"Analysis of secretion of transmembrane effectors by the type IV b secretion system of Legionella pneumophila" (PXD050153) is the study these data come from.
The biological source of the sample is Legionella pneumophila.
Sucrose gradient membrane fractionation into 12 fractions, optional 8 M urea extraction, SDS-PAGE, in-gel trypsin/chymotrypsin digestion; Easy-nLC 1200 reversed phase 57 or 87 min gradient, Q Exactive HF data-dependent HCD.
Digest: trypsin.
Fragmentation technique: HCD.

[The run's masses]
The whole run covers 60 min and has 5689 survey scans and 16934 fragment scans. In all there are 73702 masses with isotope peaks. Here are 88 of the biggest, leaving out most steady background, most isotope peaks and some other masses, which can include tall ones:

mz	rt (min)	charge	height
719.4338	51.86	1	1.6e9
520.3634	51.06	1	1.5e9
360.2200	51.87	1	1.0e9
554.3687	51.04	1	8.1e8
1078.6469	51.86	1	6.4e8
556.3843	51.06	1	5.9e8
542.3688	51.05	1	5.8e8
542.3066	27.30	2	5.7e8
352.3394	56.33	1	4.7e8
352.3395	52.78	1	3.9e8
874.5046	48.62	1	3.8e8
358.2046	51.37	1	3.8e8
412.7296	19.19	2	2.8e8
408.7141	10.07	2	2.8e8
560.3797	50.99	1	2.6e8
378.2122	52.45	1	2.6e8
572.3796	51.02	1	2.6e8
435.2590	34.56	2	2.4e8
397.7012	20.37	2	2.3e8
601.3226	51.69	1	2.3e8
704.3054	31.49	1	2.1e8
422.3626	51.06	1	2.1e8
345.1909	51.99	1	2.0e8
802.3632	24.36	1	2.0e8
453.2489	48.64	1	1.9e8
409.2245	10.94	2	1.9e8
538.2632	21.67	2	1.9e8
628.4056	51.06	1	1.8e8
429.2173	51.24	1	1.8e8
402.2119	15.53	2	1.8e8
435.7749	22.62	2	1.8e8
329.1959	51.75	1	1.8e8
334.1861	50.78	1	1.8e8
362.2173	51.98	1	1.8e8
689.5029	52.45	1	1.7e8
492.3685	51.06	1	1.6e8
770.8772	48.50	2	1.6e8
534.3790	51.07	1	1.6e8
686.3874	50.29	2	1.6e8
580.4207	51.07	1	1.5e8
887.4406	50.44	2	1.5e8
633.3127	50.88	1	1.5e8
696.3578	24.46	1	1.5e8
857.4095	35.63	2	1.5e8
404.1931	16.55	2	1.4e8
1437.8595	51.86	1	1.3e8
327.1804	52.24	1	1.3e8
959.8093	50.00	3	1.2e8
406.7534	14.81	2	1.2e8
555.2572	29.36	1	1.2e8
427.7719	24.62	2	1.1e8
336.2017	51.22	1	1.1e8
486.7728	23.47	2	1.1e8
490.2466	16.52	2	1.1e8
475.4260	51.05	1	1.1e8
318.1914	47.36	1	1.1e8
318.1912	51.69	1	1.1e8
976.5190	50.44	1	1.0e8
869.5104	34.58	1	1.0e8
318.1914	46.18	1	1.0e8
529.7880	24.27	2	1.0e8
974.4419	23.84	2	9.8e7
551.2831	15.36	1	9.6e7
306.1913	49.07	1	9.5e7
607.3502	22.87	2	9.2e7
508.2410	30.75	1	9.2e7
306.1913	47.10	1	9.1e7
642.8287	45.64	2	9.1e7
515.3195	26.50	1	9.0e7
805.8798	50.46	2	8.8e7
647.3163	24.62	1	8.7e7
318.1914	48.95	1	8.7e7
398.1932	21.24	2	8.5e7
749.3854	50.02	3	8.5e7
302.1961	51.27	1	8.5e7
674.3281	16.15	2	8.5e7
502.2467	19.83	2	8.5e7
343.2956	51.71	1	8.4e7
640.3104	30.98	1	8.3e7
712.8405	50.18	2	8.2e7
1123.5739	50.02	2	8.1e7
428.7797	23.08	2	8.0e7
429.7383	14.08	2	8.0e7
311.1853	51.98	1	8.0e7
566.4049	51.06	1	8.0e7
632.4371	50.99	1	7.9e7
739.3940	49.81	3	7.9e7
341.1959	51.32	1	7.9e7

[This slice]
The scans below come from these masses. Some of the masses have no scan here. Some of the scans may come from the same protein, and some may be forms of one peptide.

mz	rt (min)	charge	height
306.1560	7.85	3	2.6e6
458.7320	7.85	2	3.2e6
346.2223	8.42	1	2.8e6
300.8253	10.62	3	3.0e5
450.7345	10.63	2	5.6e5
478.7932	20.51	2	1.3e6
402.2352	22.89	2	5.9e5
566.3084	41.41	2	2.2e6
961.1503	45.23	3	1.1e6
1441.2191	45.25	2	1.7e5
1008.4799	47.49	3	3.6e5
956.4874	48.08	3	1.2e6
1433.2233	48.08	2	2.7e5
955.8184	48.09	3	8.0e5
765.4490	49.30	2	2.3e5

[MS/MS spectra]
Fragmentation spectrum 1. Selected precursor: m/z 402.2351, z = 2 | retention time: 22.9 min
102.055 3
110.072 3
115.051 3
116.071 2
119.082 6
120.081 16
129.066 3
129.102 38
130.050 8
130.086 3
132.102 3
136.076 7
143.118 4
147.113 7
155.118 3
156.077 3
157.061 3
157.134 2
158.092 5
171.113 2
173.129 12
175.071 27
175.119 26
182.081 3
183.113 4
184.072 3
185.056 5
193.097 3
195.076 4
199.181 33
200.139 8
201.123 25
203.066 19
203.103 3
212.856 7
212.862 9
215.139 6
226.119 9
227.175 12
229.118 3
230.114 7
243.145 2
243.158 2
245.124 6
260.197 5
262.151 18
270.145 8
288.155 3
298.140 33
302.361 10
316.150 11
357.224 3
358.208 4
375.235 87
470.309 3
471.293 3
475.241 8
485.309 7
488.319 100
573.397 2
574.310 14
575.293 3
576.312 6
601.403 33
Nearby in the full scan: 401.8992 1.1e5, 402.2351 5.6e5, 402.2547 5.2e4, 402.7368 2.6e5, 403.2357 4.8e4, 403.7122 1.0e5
Rank 1: DSLILSR [0.99]
Protein: Probable alginate O-acetylase (JBK99_06085, A0A378KJX6)
Annotation:
- y1-NH3, 158.092
- internal-SL-CO, 173.129
- a2, 175.071
- y1, 175.119
- internal-SL-H2O, 183.113
- b2-H2O, 185.056
- internal-LI-CO, 199.181
- internal-SL, 201.123
- b2, 203.066
- internal-LI, 227.175
- y2-NH3, 245.124
- y2, 262.151
- a3, 288.155
- b3-H2O, 298.140
- b3, 316.150
- y3-H2O, 357.224
- y3-NH3, 358.208
- y3, 375.235
- y4-H2O, 470.309
- y4-NH3, 471.293
- y4, 488.319
- y5, 601.403

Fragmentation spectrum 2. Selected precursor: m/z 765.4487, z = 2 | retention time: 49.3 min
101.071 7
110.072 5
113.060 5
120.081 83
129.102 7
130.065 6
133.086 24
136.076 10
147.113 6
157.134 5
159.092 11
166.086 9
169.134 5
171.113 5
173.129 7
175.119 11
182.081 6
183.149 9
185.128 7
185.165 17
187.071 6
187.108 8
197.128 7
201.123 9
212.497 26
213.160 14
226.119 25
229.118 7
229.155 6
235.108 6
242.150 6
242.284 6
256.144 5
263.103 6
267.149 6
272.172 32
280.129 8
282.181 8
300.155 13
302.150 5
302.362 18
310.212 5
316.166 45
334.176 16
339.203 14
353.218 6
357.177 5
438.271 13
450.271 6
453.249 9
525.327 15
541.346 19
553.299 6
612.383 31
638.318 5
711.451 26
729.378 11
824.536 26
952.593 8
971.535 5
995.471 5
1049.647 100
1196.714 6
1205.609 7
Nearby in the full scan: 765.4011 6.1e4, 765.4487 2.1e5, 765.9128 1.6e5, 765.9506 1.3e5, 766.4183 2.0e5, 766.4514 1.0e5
Rank 1: VSFFPQLVAGPIVR [0.99]
Protein: Probable alginate O-acetylase (JBK99_06085, A0A378KJX6)
Annotation:
- immonium Q, 101.071
- immonium F, 120.081
- internal-VA, 171.113
- y1, 175.119
- internal-LV-CO, 185.165
- b2, 187.108
- internal-LV, 213.160
- internal-PQ, 226.119
- internal-SF, 235.108
- internal-QL, 242.150
- internal-PIV, 310.212
- b3-H2O, 316.166
- b3, 334.176
- internal-PQL, 339.203
- internal-PQLV, 438.271
- y10^2, 525.327
- y5, 541.346
- y6, 612.383
- y7, 711.451
- y8, 824.536
- y9, 952.593
- b9-H2O, 971.535
- y10, 1049.647
- y11, 1196.714

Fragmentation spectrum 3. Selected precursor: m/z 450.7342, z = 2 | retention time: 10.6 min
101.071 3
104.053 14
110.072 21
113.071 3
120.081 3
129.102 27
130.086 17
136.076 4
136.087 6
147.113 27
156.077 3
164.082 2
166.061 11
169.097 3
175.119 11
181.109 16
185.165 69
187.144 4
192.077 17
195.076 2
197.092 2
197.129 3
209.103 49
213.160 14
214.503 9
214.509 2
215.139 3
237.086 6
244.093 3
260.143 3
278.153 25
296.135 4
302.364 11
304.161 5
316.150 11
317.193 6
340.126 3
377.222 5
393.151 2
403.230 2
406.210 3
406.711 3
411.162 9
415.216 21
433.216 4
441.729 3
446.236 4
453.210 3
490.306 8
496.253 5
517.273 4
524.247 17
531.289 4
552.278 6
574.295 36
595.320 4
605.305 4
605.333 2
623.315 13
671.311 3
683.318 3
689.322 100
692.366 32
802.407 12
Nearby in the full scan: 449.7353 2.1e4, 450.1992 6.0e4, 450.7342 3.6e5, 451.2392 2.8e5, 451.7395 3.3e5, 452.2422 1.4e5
Rank 1: AHSDIVMK [0.99]
Protein: Acyl-coenzyme A dehydrogenase (JBJ86_06495, A0AAN5T0Y3)
Annotation:
- immonium M, 104.053
- immonium H, 110.072
- y1-H2O, 129.102
- y1-NH3, 130.086
- y1, 147.113
- a2, 181.109
- b2, 209.103
- y2-H2O, 260.143
- y2, 278.153
- b3, 296.135
- internal-SDI, 316.150
- internal-HSD, 340.126
- y3, 377.222
- b4-H2O, 393.151
- y7-H2O^2, 406.210
- y7-H2O^2 M+1, 406.711
- b4, 411.162
- y7^2, 415.216
- prec-H2O^2, 441.729
- internal-HSDI, 453.210
- y4, 490.306
- a5, 496.253
- b5, 524.247
- a6, 595.320
- b6-H2O, 605.305
- y5, 605.333
- b6, 623.315
- y6, 692.366

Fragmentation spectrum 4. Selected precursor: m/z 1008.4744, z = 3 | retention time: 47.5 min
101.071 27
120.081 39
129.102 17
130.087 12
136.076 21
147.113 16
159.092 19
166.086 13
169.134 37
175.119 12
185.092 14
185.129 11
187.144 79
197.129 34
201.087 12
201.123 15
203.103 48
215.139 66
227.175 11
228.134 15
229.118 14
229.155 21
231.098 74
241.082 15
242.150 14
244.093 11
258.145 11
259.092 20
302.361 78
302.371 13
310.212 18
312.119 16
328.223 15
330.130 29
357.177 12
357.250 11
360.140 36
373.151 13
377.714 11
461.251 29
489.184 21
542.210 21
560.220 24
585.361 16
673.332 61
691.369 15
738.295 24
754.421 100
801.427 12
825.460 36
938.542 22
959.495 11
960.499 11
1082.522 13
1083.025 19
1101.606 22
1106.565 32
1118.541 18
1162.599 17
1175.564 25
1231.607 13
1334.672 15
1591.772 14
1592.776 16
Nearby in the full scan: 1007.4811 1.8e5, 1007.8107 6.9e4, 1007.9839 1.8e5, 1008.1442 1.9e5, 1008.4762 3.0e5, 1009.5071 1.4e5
Rank 1: TEEEALN(+0.98)AGDTWLEQDIFTGKPDWQK via the M+1 peak [0.60]; else TEEEALNAGDTWLEQ(+0.98)DIFTGKPDWQK via the M+1 peak [0.15]; else TEEEALNAGDTWLEQDIFTGKPDWQK via the M+2 peak [0.15]
Either deamidation, or the instrument picked a heavier isotope.
Protein: Acyl-coenzyme A dehydrogenase (JBJ86_06495, A0AAN5T0Y3)
Annotation for the first candidate:
- immonium Q, 101.071
- immonium F, 120.081
- y1-H2O, 129.102
- y1-NH3, 130.087
- y1, 147.113
- immonium W, 159.092
- a2, 203.103
- b2, 231.098
- internal-N(+0.98)AG, 244.093
- y2-NH3, 258.145
- internal-EEA-H2O, 312.119
- internal-EEA, 330.130
- internal-QDI, 357.177
- b3, 360.140
- y3, 461.251
- b4, 489.184
- b5-H2O, 542.210
- b5, 560.220
- y5, 673.332
- y6, 801.427
- y8, 959.495
- y8 M+1, 960.499
- y18^2, 1082.522
- y18^2 M+1, 1083.025
- y9, 1106.565
- y20^2, 1175.564
- y11, 1334.672
- y13, 1591.772
- y13 M+1, 1592.776

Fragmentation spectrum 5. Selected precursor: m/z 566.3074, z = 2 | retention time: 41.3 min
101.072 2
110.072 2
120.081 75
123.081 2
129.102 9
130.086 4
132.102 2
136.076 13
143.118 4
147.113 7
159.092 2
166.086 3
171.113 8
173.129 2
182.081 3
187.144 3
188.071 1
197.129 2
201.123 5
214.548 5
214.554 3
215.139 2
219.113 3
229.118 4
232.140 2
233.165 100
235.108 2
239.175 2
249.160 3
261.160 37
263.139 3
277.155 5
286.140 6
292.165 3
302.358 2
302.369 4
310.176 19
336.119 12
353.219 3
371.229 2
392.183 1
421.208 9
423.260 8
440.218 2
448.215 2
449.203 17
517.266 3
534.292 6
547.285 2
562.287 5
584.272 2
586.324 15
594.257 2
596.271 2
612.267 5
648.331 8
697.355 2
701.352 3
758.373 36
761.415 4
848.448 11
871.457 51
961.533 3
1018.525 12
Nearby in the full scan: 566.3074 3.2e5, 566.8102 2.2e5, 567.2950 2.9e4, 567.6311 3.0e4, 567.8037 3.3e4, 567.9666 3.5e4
Rank 1: LFIGDYLYK [0.99]
Protein: Acyl-coenzyme A dehydrogenase (JBJ86_06495, A0AAN5T0Y3)
Annotation:
- immonium F, 120.081
- y1-H2O, 129.102
- y1-NH3, 130.086
- immonium Y, 136.076
- internal-IG-CO, 143.118
- y1, 147.113
- internal-IG, 171.113
- a2, 233.165
- internal-YL-CO, 249.160
- b2, 261.160
- internal-YL, 277.155
- internal-IGD, 286.140
- y2-H2O, 292.165
- y2, 310.176
- internal-GDY, 336.119
- internal-DYL, 392.183
- y3, 423.260
- internal-YLY, 440.218
- internal-IGDY, 449.203
- y4, 586.324
- y5, 701.352
- y6, 758.373
- y7, 871.457
- y8, 1018.525

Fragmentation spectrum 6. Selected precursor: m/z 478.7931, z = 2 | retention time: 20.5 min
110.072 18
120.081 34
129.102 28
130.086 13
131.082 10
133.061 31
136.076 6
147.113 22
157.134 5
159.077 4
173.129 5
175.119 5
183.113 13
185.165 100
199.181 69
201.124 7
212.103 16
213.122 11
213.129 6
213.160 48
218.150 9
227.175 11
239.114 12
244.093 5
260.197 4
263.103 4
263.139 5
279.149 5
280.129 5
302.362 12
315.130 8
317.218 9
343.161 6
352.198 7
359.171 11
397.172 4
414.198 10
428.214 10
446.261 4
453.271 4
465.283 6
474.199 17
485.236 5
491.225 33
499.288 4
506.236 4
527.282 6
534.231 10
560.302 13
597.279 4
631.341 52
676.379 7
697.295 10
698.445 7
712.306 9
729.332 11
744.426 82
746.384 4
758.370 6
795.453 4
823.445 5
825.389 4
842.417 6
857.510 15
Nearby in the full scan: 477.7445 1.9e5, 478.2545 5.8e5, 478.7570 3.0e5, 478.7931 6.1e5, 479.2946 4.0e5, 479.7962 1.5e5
Rank 1: VLIANEVAK [0.99]
Protein: Probable alginate O-acetylase (JBK99_06085, A0A378KJX6)
Annotation:
- y1-H2O, 129.102
- y1-NH3, 130.086
- y1, 147.113
- a2, 185.165
- internal-LI-CO, 199.181
- y2-NH3, 201.124
- b2, 213.160
- y2, 218.150
- internal-LI, 227.175
- internal-NE, 244.093
- internal-ANE, 315.130
- y3, 317.218
- internal-NEV, 343.161
- internal-ANEV, 414.198
- internal-IANE, 428.214
- y4, 446.261
- y5, 560.302
- y6, 631.341
- y7, 744.426
- y8, 857.510

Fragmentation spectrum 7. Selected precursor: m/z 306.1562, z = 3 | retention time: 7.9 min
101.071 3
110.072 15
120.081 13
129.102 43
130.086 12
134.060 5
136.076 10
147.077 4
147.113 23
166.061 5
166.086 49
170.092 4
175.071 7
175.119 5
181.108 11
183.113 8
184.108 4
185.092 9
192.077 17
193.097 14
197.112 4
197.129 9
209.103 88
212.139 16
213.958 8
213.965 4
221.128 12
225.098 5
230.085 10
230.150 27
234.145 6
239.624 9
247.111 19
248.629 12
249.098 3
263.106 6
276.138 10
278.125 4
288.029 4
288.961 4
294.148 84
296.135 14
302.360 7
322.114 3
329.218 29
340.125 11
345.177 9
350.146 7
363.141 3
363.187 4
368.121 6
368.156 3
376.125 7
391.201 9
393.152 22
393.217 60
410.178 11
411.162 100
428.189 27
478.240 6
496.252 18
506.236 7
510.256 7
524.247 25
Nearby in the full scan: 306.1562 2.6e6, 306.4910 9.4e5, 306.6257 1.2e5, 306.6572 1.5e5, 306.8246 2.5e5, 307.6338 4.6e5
Against scan 3, this peptide measures about 15.99 Da heavier. Shared peaks include that scan's b2, b3, b4, b5 and y1. Shifted by that mass: that scan's y2 to 294.148, y3 to 393.217.
Rank 1: AHSDIVM(+15.99)K [0.99]
Protein: Acyl-coenzyme A dehydrogenase (JBJ86_06495, A0AAN5T0Y3)
Annotation:
- immonium H, 110.072
- y1-H2O, 129.102
- y1-NH3, 130.086
- y1, 147.113
- a2, 181.108
- y3^2, 197.112
- b2, 209.103
- internal-HS, 225.098
- y2-CH4SO, 230.150
- internal-VM(+15.99), 247.111
- y2-H2O, 276.138
- b3-H2O, 278.125
- y2, 294.148
- b3, 296.135
- internal-HSD-H2O, 322.114
- y3-CH4SO, 329.218
- internal-HSD, 340.125
- b4-H2O, 393.152
- y3, 393.217
- b4, 411.162
- a5, 496.252
- b5-H2O, 506.236
- b5, 524.247

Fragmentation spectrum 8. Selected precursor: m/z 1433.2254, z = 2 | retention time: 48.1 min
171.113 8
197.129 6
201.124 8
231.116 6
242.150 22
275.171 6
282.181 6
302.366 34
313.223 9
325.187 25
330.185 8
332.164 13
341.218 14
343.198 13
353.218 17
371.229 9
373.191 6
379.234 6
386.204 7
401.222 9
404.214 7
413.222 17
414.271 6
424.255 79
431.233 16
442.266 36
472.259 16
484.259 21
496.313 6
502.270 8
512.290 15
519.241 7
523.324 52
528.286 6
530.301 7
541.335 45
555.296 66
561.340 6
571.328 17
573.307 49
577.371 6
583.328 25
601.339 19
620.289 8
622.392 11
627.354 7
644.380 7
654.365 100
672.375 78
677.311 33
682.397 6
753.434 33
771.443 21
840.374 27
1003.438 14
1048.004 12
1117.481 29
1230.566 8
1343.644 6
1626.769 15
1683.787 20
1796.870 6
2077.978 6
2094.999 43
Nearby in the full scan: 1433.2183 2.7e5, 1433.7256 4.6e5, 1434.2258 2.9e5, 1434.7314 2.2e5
Rank 1: VAAVTVMVPNSLGPGELINYYGTDEQK [0.99]
Protein: Acyl-coenzyme A dehydrogenase (JBJ86_06495, A0AAN5T0Y3)
Annotation:
- b2, 171.113
- internal-VP, 197.129
- internal-VT, 201.124
- internal-VM, 231.116
- b3, 242.150
- y2, 275.171
- a4, 313.223
- internal-LGPG, 325.187
- internal-VMV, 330.185
- internal-TVM, 332.164
- b4, 341.218
- internal-AAVT, 343.198
- internal-AVTV, 371.229
- y3-H2O, 386.204
- y3, 404.214
- a5, 414.271
- b5-H2O, 424.255
- internal-VTVM, 431.233
- b5, 442.266
- y4, 519.241
- b6-H2O, 523.324
- b6, 541.335
- y5, 620.289
- a7, 644.380
- b7-H2O, 654.365
- b7, 672.375
- y6, 677.311
- b8-H2O, 753.434
- b8, 771.443
- y7, 840.374
- y8, 1003.438
- y19^2, 1048.004
- y9, 1117.481
- y10, 1230.566
- y11, 1343.644
- y14, 1626.769
- y15, 1683.787
- y16, 1796.870
- y19-NH3, 2077.978
- y19, 2094.999

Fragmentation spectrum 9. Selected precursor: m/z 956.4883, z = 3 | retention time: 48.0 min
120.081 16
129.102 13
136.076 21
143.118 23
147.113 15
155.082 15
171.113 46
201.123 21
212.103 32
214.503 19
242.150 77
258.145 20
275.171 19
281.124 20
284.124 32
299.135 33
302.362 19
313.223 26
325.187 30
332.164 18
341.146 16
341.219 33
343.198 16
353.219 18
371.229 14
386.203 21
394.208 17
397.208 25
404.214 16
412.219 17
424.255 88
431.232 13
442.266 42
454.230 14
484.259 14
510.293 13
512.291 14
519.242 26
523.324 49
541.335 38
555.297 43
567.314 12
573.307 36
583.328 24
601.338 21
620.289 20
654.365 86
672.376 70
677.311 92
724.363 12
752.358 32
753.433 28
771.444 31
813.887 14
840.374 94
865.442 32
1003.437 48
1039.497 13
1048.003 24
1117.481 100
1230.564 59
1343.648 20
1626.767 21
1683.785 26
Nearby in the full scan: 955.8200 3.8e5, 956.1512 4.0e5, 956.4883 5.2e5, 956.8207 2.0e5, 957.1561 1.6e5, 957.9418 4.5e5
Rank 1: VAAVTVMVPNSLGPGELINYYGTDEQK via the M+2 peak [0.99]
Protein: Acyl-coenzyme A dehydrogenase (JBJ86_06495, A0AAN5T0Y3)
Annotation:
- y1-H2O, 129.102
- immonium Y, 136.076
- a2, 143.118
- y1, 147.113
- internal-GP, 155.082
- b2, 171.113
- internal-VT, 201.123
- internal-PN, 212.103
- b3, 242.150
- y2-NH3, 258.145
- y2, 275.171
- internal-PNS-H2O, 281.124
- internal-PGE, 284.124
- internal-PNS, 299.135
- a4, 313.223
- internal-LGPG, 325.187
- internal-TVM, 332.164
- internal-GPGE, 341.146
- b4, 341.219
- internal-AAVT, 343.198
- internal-AVTV, 371.229
- y3-H2O, 386.203
- internal-PGEL, 397.208
- y3, 404.214
- internal-PNSL, 412.219
- b5-H2O, 424.255
- internal-VTVM, 431.232
- b5, 442.266
- internal-PGELI, 510.293
- y4, 519.242
- b6-H2O, 523.324
- b6, 541.335
- y5, 620.289
- b7-H2O, 654.365
- b7, 672.376
- y6, 677.311
- b8-H2O, 753.433
- b8, 771.444
- y14^2, 813.887
- y7, 840.374
- y8, 1003.437
- y19-NH3^2, 1039.497
- y19^2, 1048.003
- y9, 1117.481
- y10, 1230.564
- y11, 1343.648
- y14, 1626.767
- y15, 1683.785

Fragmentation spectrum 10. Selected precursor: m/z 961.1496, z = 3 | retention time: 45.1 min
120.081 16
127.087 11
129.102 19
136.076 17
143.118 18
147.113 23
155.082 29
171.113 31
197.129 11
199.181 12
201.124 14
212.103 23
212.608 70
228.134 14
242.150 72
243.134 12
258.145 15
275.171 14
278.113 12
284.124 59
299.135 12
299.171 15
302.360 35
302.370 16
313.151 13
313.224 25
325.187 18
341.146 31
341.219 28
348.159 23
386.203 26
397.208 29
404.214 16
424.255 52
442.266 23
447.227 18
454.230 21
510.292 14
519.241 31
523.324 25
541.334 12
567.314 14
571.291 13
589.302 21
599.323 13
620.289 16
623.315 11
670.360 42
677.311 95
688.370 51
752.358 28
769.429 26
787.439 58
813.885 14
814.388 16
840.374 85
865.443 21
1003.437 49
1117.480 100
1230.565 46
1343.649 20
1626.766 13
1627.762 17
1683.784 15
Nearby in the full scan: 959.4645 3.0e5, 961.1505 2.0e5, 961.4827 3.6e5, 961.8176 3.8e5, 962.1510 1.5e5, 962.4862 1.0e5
Relative to scan 8, this peptide measures about 15.99 Da heavier. Recurring here: scan 8's y6, y7, y8, y9, y10, y11, y14 and y15. Shifted by that mass: scan 8's b7 to 688.370, b8 to 787.439.
Rank 1: VAAVTVM(+15.99)VPNSLGPGELINYYGTDEQK [0.99]
Protein: Acyl-coenzyme A dehydrogenase (JBJ86_06495, A0AAN5T0Y3)
Annotation:
- internal-GP-CO, 127.087
- y1-H2O, 129.102
- immonium Y, 136.076
- a2, 143.118
- y1, 147.113
- internal-GP, 155.082
- b2, 171.113
- internal-VP, 197.129
- internal-VT, 201.124
- internal-PN, 212.103
- internal-IN, 228.134
- b3, 242.150
- internal-EL, 243.134
- y2-NH3, 258.145
- y2, 275.171
- internal-NY, 278.113
- internal-PGE, 284.124
- internal-PNS, 299.135
- a4, 313.224
- internal-LGPG, 325.187
- internal-GPGE, 341.146
- b4, 341.219
- internal-TVM(+15.99), 348.159
- y3-H2O, 386.203
- internal-PGEL, 397.208
- y3, 404.214
- b5-H2O, 424.255
- b5, 442.266
- internal-VTVM(+15.99), 447.227
- internal-PGELI, 510.292
- y4, 519.241
- b6-H2O, 523.324
- b6, 541.334
- y5, 620.289
- b7-H2O, 670.360
- y6, 677.311
- b7, 688.370
- b8-H2O, 769.429
- b8, 787.439
- y14^2, 813.885
- y14^2 M+1, 814.388
- y7, 840.374
- y8, 1003.437
- y9, 1117.480
- y10, 1230.565
- y11, 1343.649
- y14, 1626.766
- y14 M+1, 1627.762
- y15, 1683.784

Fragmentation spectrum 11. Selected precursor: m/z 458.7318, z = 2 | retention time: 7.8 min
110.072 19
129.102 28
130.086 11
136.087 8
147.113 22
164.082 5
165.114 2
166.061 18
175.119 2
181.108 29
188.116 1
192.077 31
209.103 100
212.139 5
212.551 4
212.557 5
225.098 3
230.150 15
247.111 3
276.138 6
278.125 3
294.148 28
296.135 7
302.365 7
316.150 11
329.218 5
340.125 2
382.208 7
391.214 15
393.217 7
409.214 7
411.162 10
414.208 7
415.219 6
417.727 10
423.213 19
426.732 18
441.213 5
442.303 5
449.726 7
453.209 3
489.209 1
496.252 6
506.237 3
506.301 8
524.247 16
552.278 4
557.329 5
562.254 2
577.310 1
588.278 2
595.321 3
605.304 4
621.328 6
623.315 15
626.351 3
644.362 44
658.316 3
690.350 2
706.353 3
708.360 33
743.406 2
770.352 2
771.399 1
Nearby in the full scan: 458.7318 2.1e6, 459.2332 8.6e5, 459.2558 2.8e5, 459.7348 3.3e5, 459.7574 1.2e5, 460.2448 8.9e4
Same neutral mass as scan 7, at another charge and at about the same time. The peaks in common include scan 7's b2, b3, b4, b5, y1, y2 and y3.
Rank 1: AHSDIVM(+15.99)K [0.99]
Protein: Acyl-coenzyme A dehydrogenase (JBJ86_06495, A0AAN5T0Y3)
Annotation:
- immonium H, 110.072
- y1-H2O, 129.102
- y1-NH3, 130.086
- y1, 147.113
- a2, 181.108
- b2, 209.103
- internal-HS, 225.098
- y2-CH4SO, 230.150
- internal-VM(+15.99), 247.111
- y2-H2O, 276.138
- b3-H2O, 278.125
- y2, 294.148
- b3, 296.135
- internal-SDI, 316.150
- y3-CH4SO, 329.218
- internal-HSD, 340.125
- y7-CH4SO^2, 391.214
- y3, 393.217
- b4, 411.162
- y7-H2O^2, 414.208
- internal-SDIV, 415.219
- y7^2, 423.213
- prec-CH4SO^2, 426.732
- y4-CH4SO, 442.303
- prec-H2O^2, 449.726
- internal-HSDI, 453.209
- a5, 496.252
- b5-H2O, 506.237
- y4, 506.301
- b5, 524.247
- y5-CH4SO, 557.329
- a6, 595.321
- b6-H2O, 605.304
- y5, 621.328
- b6, 623.315
- y6-CH4SO, 644.362
- y6-H2O, 690.350
- b7-CH4SO, 706.353
- y6, 708.360
- b7, 770.352

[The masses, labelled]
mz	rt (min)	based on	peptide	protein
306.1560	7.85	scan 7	AHSDIVM(+15.99)K	Acyl-coenzyme A dehydrogenase (A0AAN5T0Y3)
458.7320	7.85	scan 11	AHSDIVM(+15.99)K	Acyl-coenzyme A dehydrogenase (A0AAN5T0Y3)
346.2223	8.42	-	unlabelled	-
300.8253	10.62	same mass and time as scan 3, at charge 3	AHSDIVMK	Acyl-coenzyme A dehydrogenase (A0AAN5T0Y3)
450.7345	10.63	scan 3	AHSDIVMK	Acyl-coenzyme A dehydrogenase (A0AAN5T0Y3)
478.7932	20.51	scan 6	VLIANEVAK	Probable alginate O-acetylase (A0A378KJX6)
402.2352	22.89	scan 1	DSLILSR	Probable alginate O-acetylase (A0A378KJX6)
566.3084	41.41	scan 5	LFIGDYLYK	Acyl-coenzyme A dehydrogenase (A0AAN5T0Y3)
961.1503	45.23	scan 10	VAAVTVM(+15.99)VPNSLGPGELINYYGTDEQK	Acyl-coenzyme A dehydrogenase (A0AAN5T0Y3)
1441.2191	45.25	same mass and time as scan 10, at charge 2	VAAVTVM(+15.99)VPNSLGPGELINYYGTDEQK	Acyl-coenzyme A dehydrogenase (A0AAN5T0Y3)
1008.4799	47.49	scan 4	TEEEALN(+0.98)AGDTWLEQDIFTGKPDWQK via the M+1 peak (uncertain)	Acyl-coenzyme A dehydrogenase (A0AAN5T0Y3)
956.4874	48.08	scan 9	VAAVTVMVPNSLGPGELINYYGTDEQK via the M+2 peak	Acyl-coenzyme A dehydrogenase (A0AAN5T0Y3)
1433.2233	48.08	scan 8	VAAVTVMVPNSLGPGELINYYGTDEQK	Acyl-coenzyme A dehydrogenase (A0AAN5T0Y3)
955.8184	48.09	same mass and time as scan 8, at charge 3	VAAVTVMVPNSLGPGELINYYGTDEQK	Acyl-coenzyme A dehydrogenase (A0AAN5T0Y3)
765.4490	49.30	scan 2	VSFFPQLVAGPIVR	Probable alginate O-acetylase (A0A378KJX6)

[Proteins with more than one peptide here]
- Scans 1, 2 and 6: 3 peptides of Probable alginate O-acetylase (JBK99_06085, A0A378KJX6). These scans cover residues 156-169, 202-210 and 427-433 of its 473 residues.
- Scans 3, 4, 5, 7, 8, 9, 10 and 11: 4 peptides of Acyl-coenzyme A dehydrogenase (JBJ86_06495, A0AAN5T0Y3). These scans cover residues 69-77, 89-114, 183-190 and 197-223 of its 812 residues.